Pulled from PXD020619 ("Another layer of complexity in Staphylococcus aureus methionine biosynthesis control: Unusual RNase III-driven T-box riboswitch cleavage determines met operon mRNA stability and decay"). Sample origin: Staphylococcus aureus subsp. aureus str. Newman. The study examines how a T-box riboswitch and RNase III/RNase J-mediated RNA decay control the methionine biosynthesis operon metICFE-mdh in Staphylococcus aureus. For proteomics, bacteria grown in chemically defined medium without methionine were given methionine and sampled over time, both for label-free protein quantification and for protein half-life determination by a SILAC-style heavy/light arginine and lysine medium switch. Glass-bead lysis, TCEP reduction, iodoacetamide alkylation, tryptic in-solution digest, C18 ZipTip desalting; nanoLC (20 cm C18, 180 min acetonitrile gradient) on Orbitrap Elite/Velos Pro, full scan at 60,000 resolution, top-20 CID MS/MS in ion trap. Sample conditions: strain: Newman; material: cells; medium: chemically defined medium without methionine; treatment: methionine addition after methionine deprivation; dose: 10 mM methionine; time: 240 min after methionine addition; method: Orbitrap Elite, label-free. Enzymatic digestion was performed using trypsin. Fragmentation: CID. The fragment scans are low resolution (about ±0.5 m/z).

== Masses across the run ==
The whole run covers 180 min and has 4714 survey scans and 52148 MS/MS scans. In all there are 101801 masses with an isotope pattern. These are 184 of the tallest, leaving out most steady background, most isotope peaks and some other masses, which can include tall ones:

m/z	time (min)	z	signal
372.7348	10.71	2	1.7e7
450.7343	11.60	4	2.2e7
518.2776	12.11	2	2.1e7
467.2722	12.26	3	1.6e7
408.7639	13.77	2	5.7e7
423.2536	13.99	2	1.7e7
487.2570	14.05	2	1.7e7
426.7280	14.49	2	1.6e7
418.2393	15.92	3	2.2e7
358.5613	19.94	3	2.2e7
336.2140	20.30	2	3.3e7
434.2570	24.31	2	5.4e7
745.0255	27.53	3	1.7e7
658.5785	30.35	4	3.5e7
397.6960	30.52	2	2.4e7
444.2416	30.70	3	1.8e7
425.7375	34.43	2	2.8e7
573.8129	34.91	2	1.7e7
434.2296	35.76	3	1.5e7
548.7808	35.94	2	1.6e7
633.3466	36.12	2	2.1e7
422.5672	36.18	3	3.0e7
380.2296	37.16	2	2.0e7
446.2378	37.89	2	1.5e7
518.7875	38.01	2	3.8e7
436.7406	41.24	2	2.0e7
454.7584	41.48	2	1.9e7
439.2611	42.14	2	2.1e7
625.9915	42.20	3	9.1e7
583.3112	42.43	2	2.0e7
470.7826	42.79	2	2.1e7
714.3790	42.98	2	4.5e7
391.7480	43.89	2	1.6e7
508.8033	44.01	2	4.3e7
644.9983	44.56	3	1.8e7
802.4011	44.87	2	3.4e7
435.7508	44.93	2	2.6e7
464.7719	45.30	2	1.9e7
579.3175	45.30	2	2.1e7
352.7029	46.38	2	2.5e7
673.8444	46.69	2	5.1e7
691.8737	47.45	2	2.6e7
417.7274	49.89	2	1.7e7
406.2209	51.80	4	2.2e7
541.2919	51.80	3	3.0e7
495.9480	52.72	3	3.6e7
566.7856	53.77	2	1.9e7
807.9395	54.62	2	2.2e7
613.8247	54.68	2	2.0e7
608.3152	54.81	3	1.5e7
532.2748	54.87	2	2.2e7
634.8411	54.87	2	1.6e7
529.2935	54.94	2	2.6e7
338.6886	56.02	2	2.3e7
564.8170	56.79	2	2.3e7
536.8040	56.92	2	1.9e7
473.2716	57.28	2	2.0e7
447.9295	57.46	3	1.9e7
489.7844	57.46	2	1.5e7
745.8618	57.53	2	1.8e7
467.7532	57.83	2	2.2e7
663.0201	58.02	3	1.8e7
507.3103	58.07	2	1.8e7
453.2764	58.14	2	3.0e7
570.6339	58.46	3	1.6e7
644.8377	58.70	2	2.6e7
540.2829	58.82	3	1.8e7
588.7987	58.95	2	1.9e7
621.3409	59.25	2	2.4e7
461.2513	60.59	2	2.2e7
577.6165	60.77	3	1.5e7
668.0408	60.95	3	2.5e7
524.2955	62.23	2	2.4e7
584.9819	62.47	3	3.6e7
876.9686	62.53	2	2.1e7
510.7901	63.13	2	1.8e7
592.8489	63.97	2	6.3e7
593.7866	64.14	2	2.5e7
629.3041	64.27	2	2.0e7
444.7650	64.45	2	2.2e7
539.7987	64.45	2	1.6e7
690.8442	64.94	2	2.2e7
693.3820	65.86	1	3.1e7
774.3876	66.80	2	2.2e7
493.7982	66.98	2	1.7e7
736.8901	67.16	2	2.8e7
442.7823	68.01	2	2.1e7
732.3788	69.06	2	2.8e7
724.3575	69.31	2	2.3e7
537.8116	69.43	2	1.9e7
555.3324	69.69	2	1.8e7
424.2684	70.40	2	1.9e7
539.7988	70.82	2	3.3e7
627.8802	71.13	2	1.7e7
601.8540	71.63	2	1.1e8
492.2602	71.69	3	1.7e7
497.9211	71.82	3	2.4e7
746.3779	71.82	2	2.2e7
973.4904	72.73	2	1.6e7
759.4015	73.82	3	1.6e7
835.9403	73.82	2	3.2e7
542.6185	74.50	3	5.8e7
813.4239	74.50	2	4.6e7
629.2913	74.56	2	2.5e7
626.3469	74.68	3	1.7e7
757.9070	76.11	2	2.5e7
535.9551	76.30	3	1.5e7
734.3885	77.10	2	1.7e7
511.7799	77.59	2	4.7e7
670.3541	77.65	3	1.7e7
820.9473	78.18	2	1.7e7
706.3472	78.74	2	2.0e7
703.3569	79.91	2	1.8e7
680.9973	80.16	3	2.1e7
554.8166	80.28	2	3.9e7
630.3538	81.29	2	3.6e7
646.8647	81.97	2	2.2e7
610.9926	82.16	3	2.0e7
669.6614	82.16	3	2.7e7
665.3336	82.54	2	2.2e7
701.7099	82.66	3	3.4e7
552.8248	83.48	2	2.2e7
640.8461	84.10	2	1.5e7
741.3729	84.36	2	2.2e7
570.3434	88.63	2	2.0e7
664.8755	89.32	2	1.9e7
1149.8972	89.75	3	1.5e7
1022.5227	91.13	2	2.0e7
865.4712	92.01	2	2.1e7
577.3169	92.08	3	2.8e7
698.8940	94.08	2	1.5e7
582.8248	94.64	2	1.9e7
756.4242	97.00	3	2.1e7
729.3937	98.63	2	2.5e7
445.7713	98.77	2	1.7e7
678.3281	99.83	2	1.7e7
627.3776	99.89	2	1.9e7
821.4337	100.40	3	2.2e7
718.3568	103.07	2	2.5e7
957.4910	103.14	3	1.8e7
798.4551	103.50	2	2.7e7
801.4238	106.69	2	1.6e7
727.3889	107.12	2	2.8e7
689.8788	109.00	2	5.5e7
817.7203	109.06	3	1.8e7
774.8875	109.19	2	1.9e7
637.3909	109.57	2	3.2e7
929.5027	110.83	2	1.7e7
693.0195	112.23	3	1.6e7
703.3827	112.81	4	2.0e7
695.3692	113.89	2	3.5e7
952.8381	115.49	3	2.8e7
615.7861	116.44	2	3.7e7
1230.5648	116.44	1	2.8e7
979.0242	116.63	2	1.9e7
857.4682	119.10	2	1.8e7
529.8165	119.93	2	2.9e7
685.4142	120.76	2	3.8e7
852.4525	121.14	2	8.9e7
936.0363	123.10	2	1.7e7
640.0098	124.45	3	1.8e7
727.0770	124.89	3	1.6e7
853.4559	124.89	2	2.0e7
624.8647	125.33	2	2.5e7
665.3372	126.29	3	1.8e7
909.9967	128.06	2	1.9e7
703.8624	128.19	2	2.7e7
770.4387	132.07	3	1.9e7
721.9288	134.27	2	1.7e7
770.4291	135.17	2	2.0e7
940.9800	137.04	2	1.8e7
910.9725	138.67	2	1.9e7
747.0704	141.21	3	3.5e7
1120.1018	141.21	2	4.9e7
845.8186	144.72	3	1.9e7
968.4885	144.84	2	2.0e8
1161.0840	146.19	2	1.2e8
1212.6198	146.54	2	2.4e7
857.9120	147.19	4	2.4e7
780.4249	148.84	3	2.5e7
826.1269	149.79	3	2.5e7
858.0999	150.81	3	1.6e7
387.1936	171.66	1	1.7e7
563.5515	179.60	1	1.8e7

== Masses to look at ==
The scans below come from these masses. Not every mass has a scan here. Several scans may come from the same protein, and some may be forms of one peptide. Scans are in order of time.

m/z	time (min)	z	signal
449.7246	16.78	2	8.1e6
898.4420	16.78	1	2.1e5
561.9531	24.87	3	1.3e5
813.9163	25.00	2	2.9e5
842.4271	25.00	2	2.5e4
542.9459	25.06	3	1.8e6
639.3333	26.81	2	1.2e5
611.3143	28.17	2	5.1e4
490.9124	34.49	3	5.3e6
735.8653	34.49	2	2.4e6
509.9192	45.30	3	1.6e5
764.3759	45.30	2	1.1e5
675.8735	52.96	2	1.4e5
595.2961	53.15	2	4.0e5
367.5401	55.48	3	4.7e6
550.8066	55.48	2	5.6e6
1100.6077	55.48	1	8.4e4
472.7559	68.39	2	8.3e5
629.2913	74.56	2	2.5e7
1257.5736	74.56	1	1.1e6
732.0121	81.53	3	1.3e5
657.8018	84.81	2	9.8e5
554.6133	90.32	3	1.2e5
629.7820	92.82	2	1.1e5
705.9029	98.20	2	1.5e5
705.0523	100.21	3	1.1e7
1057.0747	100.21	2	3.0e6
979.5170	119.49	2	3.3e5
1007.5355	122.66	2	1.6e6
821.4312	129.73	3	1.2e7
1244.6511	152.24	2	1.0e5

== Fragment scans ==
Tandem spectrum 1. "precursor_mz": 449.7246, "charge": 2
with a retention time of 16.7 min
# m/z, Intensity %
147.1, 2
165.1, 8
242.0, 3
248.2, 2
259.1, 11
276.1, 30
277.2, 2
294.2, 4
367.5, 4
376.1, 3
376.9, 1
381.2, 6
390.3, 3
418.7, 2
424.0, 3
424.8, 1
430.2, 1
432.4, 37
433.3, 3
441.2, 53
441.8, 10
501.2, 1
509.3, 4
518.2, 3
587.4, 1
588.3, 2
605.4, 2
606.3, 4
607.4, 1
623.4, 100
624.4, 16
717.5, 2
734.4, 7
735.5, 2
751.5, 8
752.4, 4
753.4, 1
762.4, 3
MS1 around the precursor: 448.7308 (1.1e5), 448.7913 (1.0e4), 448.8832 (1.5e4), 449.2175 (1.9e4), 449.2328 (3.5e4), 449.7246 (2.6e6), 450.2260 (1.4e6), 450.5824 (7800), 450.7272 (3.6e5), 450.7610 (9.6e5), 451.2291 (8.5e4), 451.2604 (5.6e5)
Best hit: FQNQSFK (near certain, 99%)
Source protein: 5-methyltetrahydropteroyltriglutamate--homocysteine methyltransferase (metE, A6QE38)
Assignments: y1 (147.1); y2 (294.2); y3 (381.2); y4 (509.3); y5 (623.4); y6 (751.5); b2 (276.1); b3 (390.3); b4 (518.2); b6 (752.4); y5-NH3 (606.3); b2-NH3 (259.1); b4-NH3 (501.2); b5-NH3 (588.3); a2 (248.2); p-H2O++ (441.2); y5-NH3 13C (607.4); y5 13C (624.4); b6 13C (753.4)

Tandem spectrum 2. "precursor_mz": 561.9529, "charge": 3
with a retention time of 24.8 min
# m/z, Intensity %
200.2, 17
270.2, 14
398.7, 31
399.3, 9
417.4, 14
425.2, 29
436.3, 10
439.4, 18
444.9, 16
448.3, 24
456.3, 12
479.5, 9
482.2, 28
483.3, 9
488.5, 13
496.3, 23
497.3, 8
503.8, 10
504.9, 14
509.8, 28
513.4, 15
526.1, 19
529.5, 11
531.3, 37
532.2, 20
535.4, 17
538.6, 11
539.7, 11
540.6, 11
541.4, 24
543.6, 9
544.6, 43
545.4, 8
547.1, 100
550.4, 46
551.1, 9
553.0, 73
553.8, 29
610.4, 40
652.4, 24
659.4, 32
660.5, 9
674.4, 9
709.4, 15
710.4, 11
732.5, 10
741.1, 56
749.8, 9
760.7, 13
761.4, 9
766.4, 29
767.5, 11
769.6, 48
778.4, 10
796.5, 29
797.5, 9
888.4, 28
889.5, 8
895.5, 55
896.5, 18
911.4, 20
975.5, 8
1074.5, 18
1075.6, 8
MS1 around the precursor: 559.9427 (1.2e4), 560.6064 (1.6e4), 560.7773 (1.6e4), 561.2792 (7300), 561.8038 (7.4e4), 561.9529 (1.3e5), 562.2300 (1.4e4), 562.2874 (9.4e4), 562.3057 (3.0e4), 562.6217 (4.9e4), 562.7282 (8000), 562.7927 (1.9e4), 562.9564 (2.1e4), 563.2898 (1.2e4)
Best hit: RLFNQNDSVK(+57.02)YDK (toss-up, 45%); RLFNQNDSVKYD(+57.02)K (long shot, 20%); RLFNQNDSVKYDK(+57.02) (long shot, 5%)
Source protein: 5-methyltetrahydropteroyltriglutamate--homocysteine methyltransferase (metE, A6QE38), if the peptide is right
Assignments (top candidate): y3 (425.2); y4 (610.4); y5 (709.4); y6 (796.5); y6++ (398.7); y7 (911.4); y7++ (456.3); b2 (270.2); b4 (531.3); b5 (659.4); b7 (888.4); b7++ (444.9); b8 (975.5); b8++ (488.5); b9 (1074.5); b12++ (769.6); b5 13C (660.5); y6 13C (797.5); b7 13C (889.5); b9 13C (1075.6)

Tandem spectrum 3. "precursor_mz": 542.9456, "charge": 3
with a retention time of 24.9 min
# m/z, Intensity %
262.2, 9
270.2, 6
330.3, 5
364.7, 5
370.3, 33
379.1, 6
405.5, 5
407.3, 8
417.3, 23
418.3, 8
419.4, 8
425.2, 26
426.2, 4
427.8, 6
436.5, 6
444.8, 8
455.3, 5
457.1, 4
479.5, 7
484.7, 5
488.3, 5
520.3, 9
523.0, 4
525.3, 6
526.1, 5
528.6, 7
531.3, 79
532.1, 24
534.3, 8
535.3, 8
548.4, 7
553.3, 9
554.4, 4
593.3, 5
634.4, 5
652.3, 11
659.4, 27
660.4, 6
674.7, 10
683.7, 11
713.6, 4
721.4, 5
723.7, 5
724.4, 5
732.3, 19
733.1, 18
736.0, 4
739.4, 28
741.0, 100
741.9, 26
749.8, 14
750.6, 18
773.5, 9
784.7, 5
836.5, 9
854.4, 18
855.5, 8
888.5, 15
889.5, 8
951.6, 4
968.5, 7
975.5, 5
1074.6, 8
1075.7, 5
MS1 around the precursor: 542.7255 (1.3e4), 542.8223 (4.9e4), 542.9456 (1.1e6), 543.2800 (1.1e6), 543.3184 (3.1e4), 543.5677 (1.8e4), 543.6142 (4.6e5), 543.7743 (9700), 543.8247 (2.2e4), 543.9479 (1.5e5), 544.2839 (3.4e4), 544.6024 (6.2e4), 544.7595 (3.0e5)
Best hit: RLFNQNDSVKYDK (near certain, 99%)
Source protein: 5-methyltetrahydropteroyltriglutamate--homocysteine methyltransferase (metE, A6QE38)
Assignments: y2 (262.2); y3 (425.2); y4 (553.3); y5 (652.3); y6 (739.4); y6++ (370.3); y7 (854.4); y7++ (427.8); y8 (968.5); y8++ (484.7); y12++ (736.0); b2 (270.2); b3 (417.3); b4 (531.3); b5 (659.4); b5++ (330.3); b6 (773.5); b7 (888.5); b7++ (444.8); b8 (975.5); b9 (1074.6); b11++ (683.7); b12++ (741.0); y3-H2O (407.3); y4-H2O (535.3); y5-H2O (634.4); y6-H2O (721.4); b3 13C (418.3); y3 13C (426.2); b4 13C (532.1); y4 13C (554.4); b5 13C (660.4); y7 13C (855.5); b7 13C (889.5); b9 13C (1075.7)

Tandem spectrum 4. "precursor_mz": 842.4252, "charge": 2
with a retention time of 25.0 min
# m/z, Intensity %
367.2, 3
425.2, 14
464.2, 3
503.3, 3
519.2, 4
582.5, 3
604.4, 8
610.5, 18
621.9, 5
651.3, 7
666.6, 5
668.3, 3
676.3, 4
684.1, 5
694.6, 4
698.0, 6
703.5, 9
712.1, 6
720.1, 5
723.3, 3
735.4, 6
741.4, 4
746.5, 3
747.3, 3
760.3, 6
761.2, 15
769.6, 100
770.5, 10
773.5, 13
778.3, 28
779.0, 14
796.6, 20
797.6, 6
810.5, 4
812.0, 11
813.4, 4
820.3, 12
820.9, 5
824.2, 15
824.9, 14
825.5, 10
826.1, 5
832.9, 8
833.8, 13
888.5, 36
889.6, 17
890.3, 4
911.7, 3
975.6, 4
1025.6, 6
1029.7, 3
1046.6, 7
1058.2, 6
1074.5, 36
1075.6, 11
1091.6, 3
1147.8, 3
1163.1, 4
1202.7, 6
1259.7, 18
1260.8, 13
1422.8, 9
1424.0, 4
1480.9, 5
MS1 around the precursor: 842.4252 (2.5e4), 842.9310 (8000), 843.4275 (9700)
Against scan 3, this peptide measures about 57.02 Da heavier. The peaks in common include scan 3's b6, b7, b8, b9 and y3. Moved by the same mass, divided by the ion's charge: that scan's b12++ to 769.6, y4 to 610.5, y6 to 796.6, y8 to 1025.6.
Best hit: RLFNQNDSVK(+57.02)YDK (very likely, 85%)
Source protein: 5-methyltetrahydropteroyltriglutamate--homocysteine methyltransferase (metE, A6QE38)
Assignments: y3 (425.2); y4 (610.5); y6 (796.6); y8 (1025.6); b6 (773.5); b7 (888.5); b8 (975.6); b9 (1074.5); b10 (1259.7); b11 (1422.8); b12++ (769.6); y6-H2O (778.3); a4 (503.3); a9 (1046.6); p-H2O++ (833.8); y6 13C (797.6); b7 13C (889.6); b9 13C (1075.6); b10 13C (1260.8); b11 13C (1424.0)

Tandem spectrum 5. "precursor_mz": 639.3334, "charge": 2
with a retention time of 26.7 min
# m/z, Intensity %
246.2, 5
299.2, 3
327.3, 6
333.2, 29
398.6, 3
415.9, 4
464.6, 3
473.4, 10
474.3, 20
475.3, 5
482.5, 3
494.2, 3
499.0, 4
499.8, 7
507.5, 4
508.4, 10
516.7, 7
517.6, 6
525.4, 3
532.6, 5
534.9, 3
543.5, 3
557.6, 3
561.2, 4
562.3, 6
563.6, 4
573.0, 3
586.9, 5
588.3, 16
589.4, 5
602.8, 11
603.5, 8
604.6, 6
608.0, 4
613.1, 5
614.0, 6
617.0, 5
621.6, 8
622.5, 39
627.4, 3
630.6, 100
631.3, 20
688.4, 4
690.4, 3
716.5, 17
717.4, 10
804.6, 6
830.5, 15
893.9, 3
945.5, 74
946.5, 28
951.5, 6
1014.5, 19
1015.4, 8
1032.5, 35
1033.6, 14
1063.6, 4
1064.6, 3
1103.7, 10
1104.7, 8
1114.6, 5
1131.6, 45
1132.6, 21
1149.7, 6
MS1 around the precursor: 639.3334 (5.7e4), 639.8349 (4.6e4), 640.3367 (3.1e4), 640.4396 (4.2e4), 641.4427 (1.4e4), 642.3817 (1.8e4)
Best hit: (+57.02)-RLFNQNDSVK (very likely, 90%)
Source protein: 5-methyltetrahydropteroyltriglutamate--homocysteine methyltransferase (metE, A6QE38)
Assignments: y2 (246.2); y3 (333.2); y5 (562.3); y6 (690.4); y8 (951.5); b2 (327.3); b3 (474.3); b4 (588.3); b5 (716.5); b6 (830.5); b7 (945.5); b7++ (473.4); b8 (1032.5); b9 (1131.6); b8-H2O (1014.5); b9-NH3 (1114.6); a2 (299.2); a5 (688.4); p-H2O++ (630.6); b3 13C (475.3); b4 13C (589.4); b5 13C (717.4); b7 13C (946.5); b8 13C (1033.6); b9 13C (1132.6)

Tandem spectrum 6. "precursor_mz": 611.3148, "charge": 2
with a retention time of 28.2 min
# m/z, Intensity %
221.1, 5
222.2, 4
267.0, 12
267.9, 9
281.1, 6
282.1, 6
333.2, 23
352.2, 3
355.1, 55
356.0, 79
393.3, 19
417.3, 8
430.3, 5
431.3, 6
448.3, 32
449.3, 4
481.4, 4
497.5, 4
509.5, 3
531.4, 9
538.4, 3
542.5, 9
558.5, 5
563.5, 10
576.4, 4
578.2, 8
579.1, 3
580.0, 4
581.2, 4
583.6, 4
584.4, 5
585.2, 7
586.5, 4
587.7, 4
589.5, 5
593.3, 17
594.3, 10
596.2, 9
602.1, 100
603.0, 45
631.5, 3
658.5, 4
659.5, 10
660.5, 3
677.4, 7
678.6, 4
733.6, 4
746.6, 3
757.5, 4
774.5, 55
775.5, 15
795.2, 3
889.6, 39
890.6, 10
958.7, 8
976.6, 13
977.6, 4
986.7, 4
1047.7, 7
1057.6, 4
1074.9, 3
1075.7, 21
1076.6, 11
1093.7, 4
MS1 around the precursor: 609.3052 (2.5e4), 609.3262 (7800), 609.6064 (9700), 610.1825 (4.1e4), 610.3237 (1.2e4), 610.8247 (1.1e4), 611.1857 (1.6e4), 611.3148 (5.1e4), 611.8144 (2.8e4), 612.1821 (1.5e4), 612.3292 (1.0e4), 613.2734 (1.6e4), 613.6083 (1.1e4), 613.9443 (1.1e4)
Compared with scan 5, the neutral mass is about 56.04 Da lighter. The peaks in common include that scan's y3. Shifted by that mass: that scan's b6 to 774.5, b7 to 889.6, b8 to 976.6, b9 to 1075.7.
Best hit: RLFNQN(+0.98)DSVK (near certain, 99%)
Source protein: 5-methyltetrahydropteroyltriglutamate--homocysteine methyltransferase (metE, A6QE38)
Assignments: y3 (333.2); y4 (448.3); y5 (563.5); b3 (417.3); b4 (531.4); b5 (659.5); b6 (774.5); b7 (889.6); b8 (976.6); b9 (1075.7); y4-H2O (430.3); y4-NH3 (431.3); b6-NH3 (757.5); b8-H2O (958.7); b9-H2O (1057.6); a5 (631.5); p-H2O++ (602.1); y4 13C (449.3); b5 13C (660.5); b6 13C (775.5); b7 13C (890.6); b8 13C (977.6); b9 13C (1076.6)

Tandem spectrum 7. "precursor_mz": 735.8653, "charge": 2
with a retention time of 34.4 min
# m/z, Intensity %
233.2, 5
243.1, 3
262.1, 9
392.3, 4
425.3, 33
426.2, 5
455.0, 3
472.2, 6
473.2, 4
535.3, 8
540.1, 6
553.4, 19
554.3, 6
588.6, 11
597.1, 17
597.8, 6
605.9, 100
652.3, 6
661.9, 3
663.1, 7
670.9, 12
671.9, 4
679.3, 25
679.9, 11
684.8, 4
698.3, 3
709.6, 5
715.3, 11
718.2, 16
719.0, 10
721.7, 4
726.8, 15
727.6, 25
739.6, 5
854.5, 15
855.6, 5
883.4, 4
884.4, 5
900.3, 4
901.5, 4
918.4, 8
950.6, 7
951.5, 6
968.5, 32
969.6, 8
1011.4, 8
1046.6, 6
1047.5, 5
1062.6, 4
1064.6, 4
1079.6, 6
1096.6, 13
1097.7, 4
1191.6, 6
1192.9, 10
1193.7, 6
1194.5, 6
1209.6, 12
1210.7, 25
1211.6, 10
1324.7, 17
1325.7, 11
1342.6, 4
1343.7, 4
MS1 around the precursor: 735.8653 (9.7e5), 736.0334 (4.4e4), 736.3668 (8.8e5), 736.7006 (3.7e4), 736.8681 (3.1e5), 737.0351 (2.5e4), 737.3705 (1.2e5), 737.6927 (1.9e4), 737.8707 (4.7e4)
Compared with scan 3, this peptide measures about 156.10 Da lighter. Recurring here: that scan's y2, y3, y4, y5, y6, y7 and y8. Moved by the same mass: scan 3's b9 to 918.4 (b8 here).
Best hit: LFNQNDSVKYDK (near certain, 99%)
Source protein: 5-methyltetrahydropteroyltriglutamate--homocysteine methyltransferase (metE, A6QE38)
Assignments: y2 (262.1); y3 (425.3); y4 (553.4); y5 (652.3); y6 (739.6); y7 (854.5); y8 (968.5); y9 (1096.6); y10 (1210.7); y10++ (605.9); y11++ (679.3); b8 (918.4); b9 (1046.6); b10 (1209.6); b11 (1324.7); y4-H2O (535.3); y8-H2O (950.6); y9-NH3 (1079.6); b2-H2O (243.1); b6-NH3 (715.3); b10-H2O (1191.6); a2 (233.2); p-H2O++ (726.8); y3 13C (426.2); y4 13C (554.3); y7 13C (855.6); y8 13C (969.6); b9 13C (1047.5); y9 13C (1097.7); y10 13C (1211.6); b11 13C (1325.7)

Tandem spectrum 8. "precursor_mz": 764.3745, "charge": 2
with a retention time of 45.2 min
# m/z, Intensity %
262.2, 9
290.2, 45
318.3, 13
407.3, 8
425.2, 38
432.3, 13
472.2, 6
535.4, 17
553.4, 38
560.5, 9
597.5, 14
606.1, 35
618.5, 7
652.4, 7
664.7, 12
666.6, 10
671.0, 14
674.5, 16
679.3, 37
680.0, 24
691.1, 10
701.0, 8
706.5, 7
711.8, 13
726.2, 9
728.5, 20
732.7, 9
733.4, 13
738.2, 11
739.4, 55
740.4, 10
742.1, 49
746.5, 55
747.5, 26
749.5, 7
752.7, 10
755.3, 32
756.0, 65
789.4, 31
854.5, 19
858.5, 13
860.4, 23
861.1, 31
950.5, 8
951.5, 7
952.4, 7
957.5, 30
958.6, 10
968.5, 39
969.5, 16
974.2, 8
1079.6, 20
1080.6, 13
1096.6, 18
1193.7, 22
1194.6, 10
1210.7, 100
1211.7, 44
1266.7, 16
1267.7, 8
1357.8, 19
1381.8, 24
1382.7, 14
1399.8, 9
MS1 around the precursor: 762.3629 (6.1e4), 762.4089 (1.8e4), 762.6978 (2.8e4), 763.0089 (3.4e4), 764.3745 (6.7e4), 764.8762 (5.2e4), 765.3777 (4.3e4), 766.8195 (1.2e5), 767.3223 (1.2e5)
Compared with scan 7, this peptide measures about 57.02 Da heavier. Recurring here: scan 7's y5, y6, y7, y8, y9, y10, y10++ and y11++. Shifted by that mass: scan 7's b10 to 1266.7, b11 to 1381.8.
Best hit: (+57.02)-LFNQNDSVKYDK (very likely, 90%)
Source protein: 5-methyltetrahydropteroyltriglutamate--homocysteine methyltransferase (metE, A6QE38)
Assignments: y2 (262.2); y3 (425.2); y4 (553.4); y5 (652.4); y6 (739.4); y7 (854.5); y8 (968.5); y9 (1096.6); y10 (1210.7); y10++ (606.1); y11 (1357.8); y11++ (679.3); b2 (318.3); b3 (432.3); b5 (674.5); b6 (789.4); b10 (1266.7); b11 (1381.8); y3-H2O (407.3); y4-H2O (535.4); y8-H2O (950.5); y9-NH3 (1079.6); y10-NH3 (1193.7); b7-H2O (858.5); b8-H2O (957.5); a2 (290.2); p-H2O++ (755.3); y6 13C (740.4); b8-H2O 13C (958.6); y8 13C (969.5); y9-NH3 13C (1080.6); y10-NH3 13C (1194.6); y10 13C (1211.7); b10 13C (1267.7); b11 13C (1382.7)

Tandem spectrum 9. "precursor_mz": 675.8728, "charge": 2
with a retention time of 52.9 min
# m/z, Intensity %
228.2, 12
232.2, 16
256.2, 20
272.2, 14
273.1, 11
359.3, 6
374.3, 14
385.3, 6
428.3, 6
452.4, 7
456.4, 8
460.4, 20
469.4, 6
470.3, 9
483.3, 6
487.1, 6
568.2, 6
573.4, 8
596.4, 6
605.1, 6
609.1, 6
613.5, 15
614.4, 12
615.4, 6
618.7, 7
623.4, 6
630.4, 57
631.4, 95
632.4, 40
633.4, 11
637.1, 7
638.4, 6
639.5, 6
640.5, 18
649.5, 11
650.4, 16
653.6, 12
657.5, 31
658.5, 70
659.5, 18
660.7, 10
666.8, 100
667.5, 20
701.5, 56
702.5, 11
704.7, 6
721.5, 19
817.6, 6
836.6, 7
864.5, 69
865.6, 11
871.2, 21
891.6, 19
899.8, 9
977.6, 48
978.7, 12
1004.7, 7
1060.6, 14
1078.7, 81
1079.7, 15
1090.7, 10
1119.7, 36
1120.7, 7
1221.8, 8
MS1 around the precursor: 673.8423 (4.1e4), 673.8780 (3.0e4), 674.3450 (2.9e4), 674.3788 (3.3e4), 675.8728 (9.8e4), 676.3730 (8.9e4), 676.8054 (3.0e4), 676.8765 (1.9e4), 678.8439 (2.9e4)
Best hit: SK(+57.02)TLYAGIIDGR (toss-up, 45%); (+57.02)-SKTLYAGIIDGR (long shot, 25%)
Source protein: 5-methyltetrahydropteroyltriglutamate--homocysteine methyltransferase (metE, A6QE38), if the peptide is right
Assignments (top candidate): y2 (232.2); y4 (460.4); y5 (573.4); y6 (630.4); y7 (701.5); y8 (864.5); y9 (977.6); y10 (1078.7); b3 (374.3); b5 (650.4); b6 (721.5); b8 (891.6); b9 (1004.7); b10 (1119.7); y6-NH3 (613.5); y10-H2O (1060.6); y11-H2O++ (623.4); b2-NH3 (256.2); b4-H2O (469.4); b4-NH3 (470.3); p-H2O++ (666.8); y7 13C (702.5); y8 13C (865.6); y9 13C (978.7); y10 13C (1079.7); b10 13C (1120.7)

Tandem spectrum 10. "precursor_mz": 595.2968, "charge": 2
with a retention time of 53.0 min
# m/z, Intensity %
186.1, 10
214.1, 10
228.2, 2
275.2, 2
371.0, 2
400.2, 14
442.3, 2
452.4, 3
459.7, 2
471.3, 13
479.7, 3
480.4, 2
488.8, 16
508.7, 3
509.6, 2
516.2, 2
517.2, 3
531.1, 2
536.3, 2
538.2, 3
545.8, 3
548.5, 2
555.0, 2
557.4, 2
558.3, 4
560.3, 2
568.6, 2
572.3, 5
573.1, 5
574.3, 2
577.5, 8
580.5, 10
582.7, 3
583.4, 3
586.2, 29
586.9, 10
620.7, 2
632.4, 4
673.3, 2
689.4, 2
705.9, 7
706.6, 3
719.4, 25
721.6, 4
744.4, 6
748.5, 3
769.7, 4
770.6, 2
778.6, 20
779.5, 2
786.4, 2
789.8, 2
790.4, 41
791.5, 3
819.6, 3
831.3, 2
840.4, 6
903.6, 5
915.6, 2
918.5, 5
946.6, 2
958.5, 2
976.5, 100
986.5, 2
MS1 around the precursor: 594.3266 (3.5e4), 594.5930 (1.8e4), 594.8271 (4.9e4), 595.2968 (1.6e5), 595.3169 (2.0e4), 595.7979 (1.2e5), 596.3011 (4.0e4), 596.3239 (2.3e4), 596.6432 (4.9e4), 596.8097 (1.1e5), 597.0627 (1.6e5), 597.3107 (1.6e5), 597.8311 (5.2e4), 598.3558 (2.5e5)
Best hit: unidentified

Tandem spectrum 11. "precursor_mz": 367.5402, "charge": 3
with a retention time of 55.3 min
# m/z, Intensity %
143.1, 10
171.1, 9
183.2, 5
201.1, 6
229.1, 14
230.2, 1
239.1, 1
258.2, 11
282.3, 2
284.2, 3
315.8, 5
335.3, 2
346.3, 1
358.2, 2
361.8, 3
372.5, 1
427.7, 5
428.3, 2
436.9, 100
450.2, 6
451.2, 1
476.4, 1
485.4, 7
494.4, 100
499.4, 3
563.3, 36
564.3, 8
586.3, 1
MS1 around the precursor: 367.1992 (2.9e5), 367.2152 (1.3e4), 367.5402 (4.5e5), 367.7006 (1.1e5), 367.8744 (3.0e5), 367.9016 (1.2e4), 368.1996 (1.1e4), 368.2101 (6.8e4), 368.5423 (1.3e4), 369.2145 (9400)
Best hit: LDELDALRR (near certain, 99%)
Source protein: 5-methyltetrahydropteroyltriglutamate--homocysteine methyltransferase (metE, A6QE38)
Assignments: y4++ (258.2); y5++ (315.8); y7++ (436.9); y8++ (494.4); b2 (229.1); b3 (358.2); b5 (586.3); y8-H2O++ (485.4); a2 (201.1); p-H2O+++ (361.8)

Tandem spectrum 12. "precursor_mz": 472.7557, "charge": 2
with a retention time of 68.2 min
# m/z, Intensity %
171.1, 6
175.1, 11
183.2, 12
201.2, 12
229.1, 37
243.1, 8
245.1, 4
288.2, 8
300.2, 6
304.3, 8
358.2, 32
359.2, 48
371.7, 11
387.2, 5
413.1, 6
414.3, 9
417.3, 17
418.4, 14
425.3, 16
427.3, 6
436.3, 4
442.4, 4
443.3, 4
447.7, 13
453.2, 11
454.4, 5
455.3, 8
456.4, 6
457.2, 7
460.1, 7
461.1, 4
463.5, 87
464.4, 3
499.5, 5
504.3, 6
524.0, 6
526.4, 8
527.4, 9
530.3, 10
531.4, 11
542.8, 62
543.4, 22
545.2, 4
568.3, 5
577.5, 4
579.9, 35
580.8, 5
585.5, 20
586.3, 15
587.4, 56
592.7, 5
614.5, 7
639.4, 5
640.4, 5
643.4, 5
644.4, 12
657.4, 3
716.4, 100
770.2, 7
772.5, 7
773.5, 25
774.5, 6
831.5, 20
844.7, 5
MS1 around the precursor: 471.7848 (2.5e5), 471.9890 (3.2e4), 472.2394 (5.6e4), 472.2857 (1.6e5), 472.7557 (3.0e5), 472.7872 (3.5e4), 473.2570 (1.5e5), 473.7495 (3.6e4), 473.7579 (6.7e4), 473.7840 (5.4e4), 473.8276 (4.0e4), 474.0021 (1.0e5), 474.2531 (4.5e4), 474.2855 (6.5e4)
Relative to scan 11, the neutral mass is about 156.10 Da lighter. Recurring here: scan 11's b2, b3 and b5.
Best hit: LDELDALR (near certain, 99%)
Source protein: 5-methyltetrahydropteroyltriglutamate--homocysteine methyltransferase (metE, A6QE38)
Assignments: y1 (175.1); y2 (288.2); y3 (359.2); y5 (587.4); y6 (716.4); y7 (831.5); b2 (229.1); b3 (358.2); b5 (586.3); b6 (657.4); y4-NH3 (457.2); b5-H2O (568.3); b6-H2O (639.4); a2 (201.2); a4 (443.3); p-H2O++ (463.5)

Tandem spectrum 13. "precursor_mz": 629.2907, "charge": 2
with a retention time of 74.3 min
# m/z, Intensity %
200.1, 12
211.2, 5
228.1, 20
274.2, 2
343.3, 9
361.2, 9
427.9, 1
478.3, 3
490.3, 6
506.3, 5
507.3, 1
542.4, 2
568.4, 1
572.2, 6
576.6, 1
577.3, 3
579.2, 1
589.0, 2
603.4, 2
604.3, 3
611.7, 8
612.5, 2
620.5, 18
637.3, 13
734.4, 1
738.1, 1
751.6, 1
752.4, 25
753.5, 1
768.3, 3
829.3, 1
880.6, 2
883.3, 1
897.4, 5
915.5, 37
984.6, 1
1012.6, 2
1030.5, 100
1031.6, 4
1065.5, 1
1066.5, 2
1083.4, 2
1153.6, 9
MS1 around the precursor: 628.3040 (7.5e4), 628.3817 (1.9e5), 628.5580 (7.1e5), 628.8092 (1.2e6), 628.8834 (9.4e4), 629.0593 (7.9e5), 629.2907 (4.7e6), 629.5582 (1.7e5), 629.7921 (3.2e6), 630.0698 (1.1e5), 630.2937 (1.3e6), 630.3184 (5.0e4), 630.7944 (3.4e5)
Best hit: NLDYDFESVR (near certain, 99%)
Source protein: 5-methyltetrahydropteroyltriglutamate--homocysteine methyltransferase (metE, A6QE38)
Assignments: y2 (274.2); y3 (361.2); y4 (490.3); y5 (637.3); y6 (752.4); y7 (915.5); y8 (1030.5); y9++ (572.2); b2 (228.1); b4 (506.3); b6 (768.3); b7 (897.4); y6-H2O (734.4); y8-H2O (1012.6); b2-NH3 (211.2); b5-NH3 (604.3); b9-H2O (1065.5); a2 (200.1); a4 (478.3); b3 or y3-H2O (343.3); p-H2O++ (620.5); b4 13C (507.3); y6 13C (753.5); y8 13C (1031.6)

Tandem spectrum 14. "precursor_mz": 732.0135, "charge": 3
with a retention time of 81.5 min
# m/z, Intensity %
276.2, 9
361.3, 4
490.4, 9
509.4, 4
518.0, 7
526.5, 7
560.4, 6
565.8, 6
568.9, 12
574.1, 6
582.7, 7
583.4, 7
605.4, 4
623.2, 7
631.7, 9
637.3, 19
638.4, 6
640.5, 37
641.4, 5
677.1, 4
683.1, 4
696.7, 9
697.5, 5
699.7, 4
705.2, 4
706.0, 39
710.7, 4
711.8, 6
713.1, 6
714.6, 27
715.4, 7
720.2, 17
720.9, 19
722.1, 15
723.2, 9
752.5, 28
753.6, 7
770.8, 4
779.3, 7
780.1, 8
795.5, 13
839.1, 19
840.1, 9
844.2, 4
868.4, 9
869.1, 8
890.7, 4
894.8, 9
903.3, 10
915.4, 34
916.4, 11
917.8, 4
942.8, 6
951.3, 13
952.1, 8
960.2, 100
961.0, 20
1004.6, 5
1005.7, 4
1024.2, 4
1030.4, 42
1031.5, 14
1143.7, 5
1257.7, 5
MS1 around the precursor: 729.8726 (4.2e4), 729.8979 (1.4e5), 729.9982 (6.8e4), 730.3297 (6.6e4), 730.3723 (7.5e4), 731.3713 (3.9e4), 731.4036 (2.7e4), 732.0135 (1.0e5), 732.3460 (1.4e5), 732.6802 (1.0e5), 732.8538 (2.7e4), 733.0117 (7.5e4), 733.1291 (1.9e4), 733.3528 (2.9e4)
Against scan 13, this peptide measures about 936.45 Da heavier. Recurring here: scan 13's y3, y4, y5, y7 and y8.
Best hit: FQNQSFK(+57.02)NLDYDFESVR (likely, 75%)
Source protein: 5-methyltetrahydropteroyltriglutamate--homocysteine methyltransferase (metE, A6QE38), if the peptide is right
Assignments: y3 (361.3); y4 (490.4); y5 (637.3); y7 (915.4); y8 (1030.4); y9 (1143.7); y10 (1257.7); y12++ (795.5); y13++ (839.1); y14++ (903.3); y15++ (960.2); y16++ (1024.2); b2 (276.2); b5 (605.4); b8++ (526.5); b9++ (582.7); b12++ (779.3); b10++ or y15+++ (640.5); y6 or b6 (752.5); y5 13C (638.4); y7 13C (916.4); y8 13C (1031.5)

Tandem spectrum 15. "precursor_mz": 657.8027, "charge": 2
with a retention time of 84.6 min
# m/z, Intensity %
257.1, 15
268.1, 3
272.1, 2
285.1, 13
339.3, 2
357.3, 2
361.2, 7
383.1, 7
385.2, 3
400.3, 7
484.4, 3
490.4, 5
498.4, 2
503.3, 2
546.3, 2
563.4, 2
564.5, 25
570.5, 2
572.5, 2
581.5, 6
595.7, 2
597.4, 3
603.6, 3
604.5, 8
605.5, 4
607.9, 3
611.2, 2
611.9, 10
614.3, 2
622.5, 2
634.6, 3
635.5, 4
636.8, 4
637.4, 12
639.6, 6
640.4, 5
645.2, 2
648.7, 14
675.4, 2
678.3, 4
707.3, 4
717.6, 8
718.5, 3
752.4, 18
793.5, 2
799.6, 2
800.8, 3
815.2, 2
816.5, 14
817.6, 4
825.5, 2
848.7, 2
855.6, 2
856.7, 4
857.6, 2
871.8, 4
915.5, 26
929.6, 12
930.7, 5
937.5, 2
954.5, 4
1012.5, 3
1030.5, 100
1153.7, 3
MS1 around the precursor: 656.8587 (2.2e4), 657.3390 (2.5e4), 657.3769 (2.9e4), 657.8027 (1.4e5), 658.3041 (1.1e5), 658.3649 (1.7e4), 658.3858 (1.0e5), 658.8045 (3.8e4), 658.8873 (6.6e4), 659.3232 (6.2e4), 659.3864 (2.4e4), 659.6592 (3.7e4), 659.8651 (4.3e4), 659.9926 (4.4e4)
Compared with scan 13, the neutral mass is about 57.02 Da heavier. The peaks in common include that scan's y3, y4, y5, y6, y7, y8 and y9++. Moved by the same mass: scan 13's b2 to 285.1, b4 to 563.4, b6 to 825.5, b7 to 954.5.
Best hit: (+57.02)-NLDYDFESVR (likely, 65%)
Source protein: 5-methyltetrahydropteroyltriglutamate--homocysteine methyltransferase (metE, A6QE38), if the peptide is right
Assignments: y3 (361.2); y4 (490.4); y5 (637.4); y6 (752.4); y7 (915.5); y8 (1030.5); y9++ (572.5); b2 (285.1); b3 (400.3); b4 (563.4); b5 (678.3); b6 (825.5); b7 (954.5); y8-H2O (1012.5); b3-NH3 (383.1); b4-NH3 (546.3); b7-NH3 (937.5); a2 or y2-NH3 (257.1); p-H2O++ (648.7)

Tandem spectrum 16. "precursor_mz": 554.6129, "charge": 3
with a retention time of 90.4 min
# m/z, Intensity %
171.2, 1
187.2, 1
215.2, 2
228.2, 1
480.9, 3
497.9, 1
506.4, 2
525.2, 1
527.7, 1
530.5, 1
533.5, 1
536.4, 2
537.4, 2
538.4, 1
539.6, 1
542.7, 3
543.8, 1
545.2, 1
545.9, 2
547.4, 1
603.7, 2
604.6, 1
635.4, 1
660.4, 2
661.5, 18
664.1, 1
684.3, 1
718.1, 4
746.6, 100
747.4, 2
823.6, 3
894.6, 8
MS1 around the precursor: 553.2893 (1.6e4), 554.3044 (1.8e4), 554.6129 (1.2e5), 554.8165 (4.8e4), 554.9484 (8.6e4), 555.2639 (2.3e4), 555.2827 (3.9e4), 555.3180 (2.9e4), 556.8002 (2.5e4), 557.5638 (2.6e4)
Best hit: GIGLDFVHDNGYNLK (toss-up, 50%); GLGLDFVHDNGYNLK (toss-up, 50%)
Source protein: 5-methyltetrahydropteroyltriglutamate--homocysteine methyltransferase (metE, A6QE38)
Assignments (top candidate): y7 (823.6); y8++ (480.9); y10++ (603.7); y11++ (661.5); y12++ (718.1); y13++ (746.6)

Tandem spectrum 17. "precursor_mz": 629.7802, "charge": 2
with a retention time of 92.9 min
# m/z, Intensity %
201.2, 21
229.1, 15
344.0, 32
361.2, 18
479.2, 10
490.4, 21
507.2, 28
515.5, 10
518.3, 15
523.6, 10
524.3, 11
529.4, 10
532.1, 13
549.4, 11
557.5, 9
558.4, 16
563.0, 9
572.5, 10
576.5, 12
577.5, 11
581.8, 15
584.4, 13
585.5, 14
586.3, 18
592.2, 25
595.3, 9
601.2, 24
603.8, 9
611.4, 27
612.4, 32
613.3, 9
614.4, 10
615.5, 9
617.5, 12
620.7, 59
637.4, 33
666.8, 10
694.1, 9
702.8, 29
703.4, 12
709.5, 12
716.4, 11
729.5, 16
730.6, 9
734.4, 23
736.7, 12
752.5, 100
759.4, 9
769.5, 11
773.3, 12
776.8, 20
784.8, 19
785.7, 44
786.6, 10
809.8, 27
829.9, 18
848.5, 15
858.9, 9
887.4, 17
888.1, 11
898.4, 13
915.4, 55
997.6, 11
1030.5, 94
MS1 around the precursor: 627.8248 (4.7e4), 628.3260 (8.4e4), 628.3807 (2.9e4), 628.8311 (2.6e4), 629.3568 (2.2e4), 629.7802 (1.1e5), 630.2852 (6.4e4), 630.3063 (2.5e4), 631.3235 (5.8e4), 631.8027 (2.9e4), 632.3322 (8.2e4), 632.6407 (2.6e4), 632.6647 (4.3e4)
Relative to scan 13, the neutral mass is about 0.98 Da heavier. Shared peaks include scan 13's y3, y4, y5, y6, y7, y8 and y9++.
Best hit: N(+0.98)LDYDFESVR (near certain, 98%)
Source protein: 5-methyltetrahydropteroyltriglutamate--homocysteine methyltransferase (metE, A6QE38)
Assignments: y3 (361.2); y4 (490.4); y5 (637.4); y6 (752.5); y7 (915.4); y8 (1030.5); y9++ (572.5); b2 (229.1); b3 (344.0); b4 (507.2); y6-H2O (734.4); a2 (201.2); a4 (479.2); b7 or y7-NH3 (898.4); p-H2O++ (620.7)

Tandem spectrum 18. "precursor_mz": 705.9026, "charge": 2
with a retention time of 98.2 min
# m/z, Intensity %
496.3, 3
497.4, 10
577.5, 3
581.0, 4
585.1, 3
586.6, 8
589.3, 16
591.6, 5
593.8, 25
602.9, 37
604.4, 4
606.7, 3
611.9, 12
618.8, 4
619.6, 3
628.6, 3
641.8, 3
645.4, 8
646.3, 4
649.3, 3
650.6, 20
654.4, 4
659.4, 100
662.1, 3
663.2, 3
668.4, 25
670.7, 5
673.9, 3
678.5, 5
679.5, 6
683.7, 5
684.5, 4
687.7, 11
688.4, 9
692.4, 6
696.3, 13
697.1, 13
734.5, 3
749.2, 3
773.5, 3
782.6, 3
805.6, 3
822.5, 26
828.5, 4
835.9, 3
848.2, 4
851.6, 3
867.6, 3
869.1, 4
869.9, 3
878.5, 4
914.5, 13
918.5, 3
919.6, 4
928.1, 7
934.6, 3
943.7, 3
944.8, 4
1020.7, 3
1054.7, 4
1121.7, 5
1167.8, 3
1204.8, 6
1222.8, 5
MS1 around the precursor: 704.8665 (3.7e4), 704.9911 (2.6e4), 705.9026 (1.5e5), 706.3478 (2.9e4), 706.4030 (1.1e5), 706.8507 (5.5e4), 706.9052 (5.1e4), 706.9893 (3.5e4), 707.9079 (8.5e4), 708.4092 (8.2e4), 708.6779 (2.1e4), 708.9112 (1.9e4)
Best hit: RLNLPDLPTTTIG (near certain, 99%)
Source protein: 5-methyltetrahydropteroyltriglutamate--homocysteine methyltransferase (metE, A6QE38)
Assignments: y6 (589.3); y9 (914.5); b4 (497.4); b7 (822.5); b8 (919.6); b9 (1020.7); b10 (1121.7); b11 (1222.8); b11++ (611.9); b12++ (668.4); b5-NH3 (577.5); b6-NH3 (692.4); b11-H2O++ (602.9); b12-H2O++ (659.4)

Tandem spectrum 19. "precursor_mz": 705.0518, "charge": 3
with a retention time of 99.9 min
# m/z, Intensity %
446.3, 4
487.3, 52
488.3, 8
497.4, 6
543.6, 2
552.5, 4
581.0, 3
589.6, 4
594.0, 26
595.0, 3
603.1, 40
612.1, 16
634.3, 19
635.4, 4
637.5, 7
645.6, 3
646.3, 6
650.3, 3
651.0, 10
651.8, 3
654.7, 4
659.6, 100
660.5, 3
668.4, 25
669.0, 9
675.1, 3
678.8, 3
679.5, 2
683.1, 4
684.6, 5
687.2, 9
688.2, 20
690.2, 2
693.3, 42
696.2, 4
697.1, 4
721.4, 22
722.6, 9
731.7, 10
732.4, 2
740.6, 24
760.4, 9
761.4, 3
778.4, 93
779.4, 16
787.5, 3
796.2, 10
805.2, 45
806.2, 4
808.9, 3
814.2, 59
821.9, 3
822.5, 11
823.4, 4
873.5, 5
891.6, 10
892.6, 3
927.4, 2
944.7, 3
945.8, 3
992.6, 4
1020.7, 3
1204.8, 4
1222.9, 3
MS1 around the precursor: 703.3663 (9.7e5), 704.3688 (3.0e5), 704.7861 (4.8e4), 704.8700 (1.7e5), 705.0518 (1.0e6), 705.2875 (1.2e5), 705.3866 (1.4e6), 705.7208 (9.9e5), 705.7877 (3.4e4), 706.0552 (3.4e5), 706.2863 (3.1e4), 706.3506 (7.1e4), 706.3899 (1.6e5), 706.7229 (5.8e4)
Relative to scan 18, the neutral mass is about 702.34 Da heavier. Shared peaks include scan 18's b4, b7, b9, b11++ and b12++.
Best hit: RLNLPDLPTTTIGSFPQSR (near certain, 99%)
Source protein: 5-methyltetrahydropteroyltriglutamate--homocysteine methyltransferase (metE, A6QE38)
Assignments: y4 (487.3); y5 (634.3); y6 (721.4); y7 (778.4); y8++ (446.3); y9 (992.6); y12++ (646.3); y15++ (808.9); b4 (497.4); b7 (822.5); b9 (1020.7); b11++ (612.1); b12++ (668.4); b13++ (697.1); b14++ (740.6); b15++ (814.2); y8-H2O (873.5); b11-H2O++ (603.1); b12-H2O++ (659.6); b13-H2O++ (688.2); b14-H2O++ (731.7); b15-H2O++ (805.2); y14++ or y7-H2O (760.4); y8 or a8 (891.6); y4 13C (488.3); y5 13C (635.4); y6 13C (722.6); y7 13C (779.4); b7 13C (823.4)

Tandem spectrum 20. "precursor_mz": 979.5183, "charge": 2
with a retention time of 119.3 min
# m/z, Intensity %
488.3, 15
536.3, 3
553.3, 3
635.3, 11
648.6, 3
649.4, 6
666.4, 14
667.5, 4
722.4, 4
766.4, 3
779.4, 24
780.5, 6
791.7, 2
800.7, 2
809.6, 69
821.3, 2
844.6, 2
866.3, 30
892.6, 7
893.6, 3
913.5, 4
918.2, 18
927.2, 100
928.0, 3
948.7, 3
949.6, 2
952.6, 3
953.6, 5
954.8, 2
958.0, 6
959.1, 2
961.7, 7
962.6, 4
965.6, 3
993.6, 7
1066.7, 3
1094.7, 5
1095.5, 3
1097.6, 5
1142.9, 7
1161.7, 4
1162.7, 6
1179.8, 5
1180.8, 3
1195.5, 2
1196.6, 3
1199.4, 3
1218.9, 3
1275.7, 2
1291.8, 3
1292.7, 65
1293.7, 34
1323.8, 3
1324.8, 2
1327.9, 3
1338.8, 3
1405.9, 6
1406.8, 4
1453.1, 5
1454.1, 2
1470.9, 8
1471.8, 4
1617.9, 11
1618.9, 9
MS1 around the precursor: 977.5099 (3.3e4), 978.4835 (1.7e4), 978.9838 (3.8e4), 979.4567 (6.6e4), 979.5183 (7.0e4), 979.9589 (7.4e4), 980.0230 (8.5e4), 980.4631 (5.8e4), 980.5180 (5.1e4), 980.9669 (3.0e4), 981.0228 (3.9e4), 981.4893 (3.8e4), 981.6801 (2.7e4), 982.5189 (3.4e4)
Best hit: LNLPDLPTTTIGSFPQ(+0.98)SR (very likely, 95%)
Source protein: 5-methyltetrahydropteroyltriglutamate--homocysteine methyltransferase (metE, A6QE38)
Assignments: y4 (488.3); y5 (635.3); y6 (722.4); y7 (779.4); y8 (892.6); y9 (993.6); y10 (1094.7); y12 (1292.7); y13 (1405.9); y15 (1617.9); y15++ (809.6); y16++ (866.3); b5 (553.3); b6 (666.4); b9 (965.6); b10 (1066.7); b11 (1179.8); b13 (1323.8); b14 (1470.9); y12-NH3 (1275.7); b5-NH3 (536.3); b6-NH3 (649.4); b11-H2O (1161.7); b11-NH3 (1162.7); b6 13C (667.5); y7 13C (780.5); y8 13C (893.6); y10 13C (1095.5); b11 13C (1180.8); y12 13C (1293.7); b13 13C (1324.8); y13 13C (1406.8); b14 13C (1471.8); y15 13C (1618.9)

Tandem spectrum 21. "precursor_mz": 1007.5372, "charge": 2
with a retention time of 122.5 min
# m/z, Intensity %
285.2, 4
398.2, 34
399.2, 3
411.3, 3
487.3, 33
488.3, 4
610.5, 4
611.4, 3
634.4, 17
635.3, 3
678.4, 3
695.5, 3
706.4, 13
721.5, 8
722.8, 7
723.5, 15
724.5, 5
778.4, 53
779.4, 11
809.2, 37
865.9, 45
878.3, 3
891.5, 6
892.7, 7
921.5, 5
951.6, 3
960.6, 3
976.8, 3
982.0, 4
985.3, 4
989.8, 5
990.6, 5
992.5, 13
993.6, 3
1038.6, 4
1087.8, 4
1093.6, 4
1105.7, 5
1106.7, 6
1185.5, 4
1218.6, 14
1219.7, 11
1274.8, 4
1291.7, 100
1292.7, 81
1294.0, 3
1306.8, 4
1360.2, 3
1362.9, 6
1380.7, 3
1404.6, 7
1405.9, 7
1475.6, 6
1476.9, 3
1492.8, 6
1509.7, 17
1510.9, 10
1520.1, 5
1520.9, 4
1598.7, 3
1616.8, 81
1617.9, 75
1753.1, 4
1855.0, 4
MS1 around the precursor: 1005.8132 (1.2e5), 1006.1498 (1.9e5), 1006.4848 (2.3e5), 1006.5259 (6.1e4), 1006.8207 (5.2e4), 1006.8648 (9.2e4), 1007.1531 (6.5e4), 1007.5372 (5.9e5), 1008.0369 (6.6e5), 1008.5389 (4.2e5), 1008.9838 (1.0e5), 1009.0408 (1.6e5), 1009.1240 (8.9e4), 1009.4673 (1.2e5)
Against scan 20, this peptide measures about 56.04 Da heavier. The peaks in common include that scan's y15++ and y16++. Shifted by that mass: that scan's y6 to 778.4 (y7 here).
Best hit: (+57.02)-LNLPDLPTTTIGSFPQSR (likely, 65%)
Source protein: 5-methyltetrahydropteroyltriglutamate--homocysteine methyltransferase (metE, A6QE38), if the peptide is right
Assignments: y4 (487.3); y5 (634.4); y6 (721.5); y7 (778.4); y8 (891.5); y9 (992.5); y10 (1093.6); y12 (1291.7); y13 (1404.6); y15 (1616.8); y15++ (809.2); y16++ (865.9); b2 (285.2); b3 (398.2); b5 (610.5); b6 (723.5); b8 (921.5); b13 (1380.7); b16 (1753.1); b6-NH3 (706.4); b10-H2O (1105.7); b10-NH3 (1106.7); b11-H2O (1218.6); b13-H2O (1362.9); b14-H2O (1509.7); a6 (695.5); b3 13C (399.2); y4 13C (488.3); y5 13C (635.3); b6 13C (724.5); y7 13C (779.4); y9 13C (993.6); y12 13C (1292.7); b14-H2O 13C (1510.9); y15 13C (1617.9)

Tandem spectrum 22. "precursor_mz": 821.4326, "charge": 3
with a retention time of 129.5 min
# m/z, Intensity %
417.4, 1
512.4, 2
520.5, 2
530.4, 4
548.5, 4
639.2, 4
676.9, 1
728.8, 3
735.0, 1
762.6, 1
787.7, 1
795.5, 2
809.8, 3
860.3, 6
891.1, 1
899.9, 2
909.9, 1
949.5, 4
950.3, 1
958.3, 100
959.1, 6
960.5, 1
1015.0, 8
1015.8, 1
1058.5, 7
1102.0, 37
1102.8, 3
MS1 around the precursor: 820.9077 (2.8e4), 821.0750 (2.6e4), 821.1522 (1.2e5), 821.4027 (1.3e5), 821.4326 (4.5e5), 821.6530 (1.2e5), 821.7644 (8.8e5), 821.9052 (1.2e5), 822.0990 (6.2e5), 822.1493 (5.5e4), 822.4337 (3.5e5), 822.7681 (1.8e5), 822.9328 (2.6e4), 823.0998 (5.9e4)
Best hit: FLSSLPVGGIGLDFVHDNGYNLK (toss-up, 45%); FLSSLPVGGLGLDFVHDNGYNLK (toss-up, 45%)
Source protein: 5-methyltetrahydropteroyltriglutamate--homocysteine methyltransferase (metE, A6QE38)
Assignments (top candidate): y16++ (860.3); y18++ (958.3); y18+++ (639.2); y19++ (1015.0); y20++ (1058.5); b5 (548.5); b21++ or y21++ (1102.0)

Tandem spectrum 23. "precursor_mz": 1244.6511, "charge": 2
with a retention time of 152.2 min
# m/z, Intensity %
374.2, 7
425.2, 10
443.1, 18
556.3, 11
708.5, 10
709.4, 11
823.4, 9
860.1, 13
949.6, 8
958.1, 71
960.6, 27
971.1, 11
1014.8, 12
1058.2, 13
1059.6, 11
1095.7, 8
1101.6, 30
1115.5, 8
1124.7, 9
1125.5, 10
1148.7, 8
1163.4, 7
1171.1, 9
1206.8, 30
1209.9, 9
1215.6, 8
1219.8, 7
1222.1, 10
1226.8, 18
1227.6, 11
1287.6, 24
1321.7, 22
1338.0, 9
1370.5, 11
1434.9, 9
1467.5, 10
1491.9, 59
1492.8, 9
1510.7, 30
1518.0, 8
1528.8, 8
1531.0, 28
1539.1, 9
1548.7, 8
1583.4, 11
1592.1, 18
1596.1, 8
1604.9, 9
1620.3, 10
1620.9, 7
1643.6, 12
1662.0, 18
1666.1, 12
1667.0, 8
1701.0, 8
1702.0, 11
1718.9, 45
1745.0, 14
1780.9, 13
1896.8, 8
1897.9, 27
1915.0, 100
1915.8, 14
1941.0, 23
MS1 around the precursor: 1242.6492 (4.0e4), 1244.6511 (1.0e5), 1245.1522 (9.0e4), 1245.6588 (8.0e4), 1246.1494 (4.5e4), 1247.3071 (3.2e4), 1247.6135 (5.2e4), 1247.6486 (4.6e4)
Best hit: (+26.02)-FLSSLPVGGIGLDFVHDNGYNLK (long shot, 35%); (+26.02)-FLSSLPVGGLGLDFVHDNGYNLK (long shot, 35%)
Source protein: 5-methyltetrahydropteroyltriglutamate--homocysteine methyltransferase (metE, A6QE38), if the peptide is right
Assignments (top candidate): y6 (708.5); y7 (823.4); y8 (960.6); y9 (1059.6); y10 (1206.8); y11 (1321.7); y12 (1434.9); y13 (1491.9); y14 (1604.9); y15 (1662.0); y16 (1718.9); y16++ (860.1); y18 (1915.0); y18++ (958.1); y19++ (1014.8); y21++ (1101.6); b15 (1528.8); b16 (1666.1); b17 (1780.9); b21++ (1115.5); y16-H2O (1701.0); y16-NH3 (1702.0); b5-H2O (556.3); y20++ or b20++ (1058.2); y13 13C (1492.8); b16 13C (1667.0); y18 13C (1915.8)

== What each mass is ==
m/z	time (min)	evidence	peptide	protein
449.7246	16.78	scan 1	FQNQSFK	metE
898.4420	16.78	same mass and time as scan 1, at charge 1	FQNQSFK	metE
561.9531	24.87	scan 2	RLFNQNDSVK(+57.02)YDK (only a guess)	metE, if the peptide is right
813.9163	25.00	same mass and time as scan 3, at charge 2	RLFNQNDSVKYDK	metE
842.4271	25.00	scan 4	RLFNQNDSVK(+57.02)YDK	metE
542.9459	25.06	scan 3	RLFNQNDSVKYDK	metE
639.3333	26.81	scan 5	(+57.02)-RLFNQNDSVK	metE
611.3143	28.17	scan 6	RLFNQN(+0.98)DSVK	metE
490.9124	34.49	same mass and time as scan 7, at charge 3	LFNQNDSVKYDK	metE
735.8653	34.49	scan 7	LFNQNDSVKYDK	metE
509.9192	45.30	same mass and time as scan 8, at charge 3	(+57.02)-LFNQNDSVKYDK	metE
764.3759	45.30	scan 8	(+57.02)-LFNQNDSVKYDK	metE
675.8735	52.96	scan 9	SK(+57.02)TLYAGIIDGR (only a guess)	metE, if the peptide is right
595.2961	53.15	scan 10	unknown	-
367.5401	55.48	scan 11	LDELDALRR	metE
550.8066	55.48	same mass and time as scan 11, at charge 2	LDELDALRR	metE
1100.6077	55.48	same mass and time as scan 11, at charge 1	LDELDALRR	metE
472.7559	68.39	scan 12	LDELDALR	metE
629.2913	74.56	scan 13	NLDYDFESVR	metE
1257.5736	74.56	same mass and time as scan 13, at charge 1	NLDYDFESVR	metE
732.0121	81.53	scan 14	FQNQSFK(+57.02)NLDYDFESVR (uncertain)	metE, if the peptide is right
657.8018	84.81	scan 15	(+57.02)-NLDYDFESVR (uncertain)	metE, if the peptide is right
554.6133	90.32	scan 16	GIGLDFVHDNGYNLK (I or L uncertain)	metE
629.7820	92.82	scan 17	N(+0.98)LDYDFESVR	metE
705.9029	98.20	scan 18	RLNLPDLPTTTIG	metE
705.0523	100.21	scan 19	RLNLPDLPTTTIGSFPQSR	metE
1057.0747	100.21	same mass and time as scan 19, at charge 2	RLNLPDLPTTTIGSFPQSR	metE
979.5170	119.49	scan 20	LNLPDLPTTTIGSFPQ(+0.98)SR	metE
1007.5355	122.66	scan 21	(+57.02)-LNLPDLPTTTIGSFPQSR (uncertain)	metE, if the peptide is right
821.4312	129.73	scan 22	FLSSLPVGGIGLDFVHDNGYNLK (I or L uncertain)	metE
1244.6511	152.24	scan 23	(+26.02)-FLSSLPVGGIGLDFVHDNGYNLK (only a guess)	metE, if the peptide is right

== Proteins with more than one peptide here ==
- Scans 1, 3, 4, 5, 6, 7, 8, 11, 12, 13, 16, 17, 18, 19, 20 and 22: 12 peptides of 5-methyltetrahydropteroyltriglutamate--homocysteine methyltransferase (metE, A6QE38). These scans cover residues 246-268, 348-368, 376-392 and 409-427 of its 742 residues. Scans 2, 9, 14, 15, 21 and 23 may belong here too.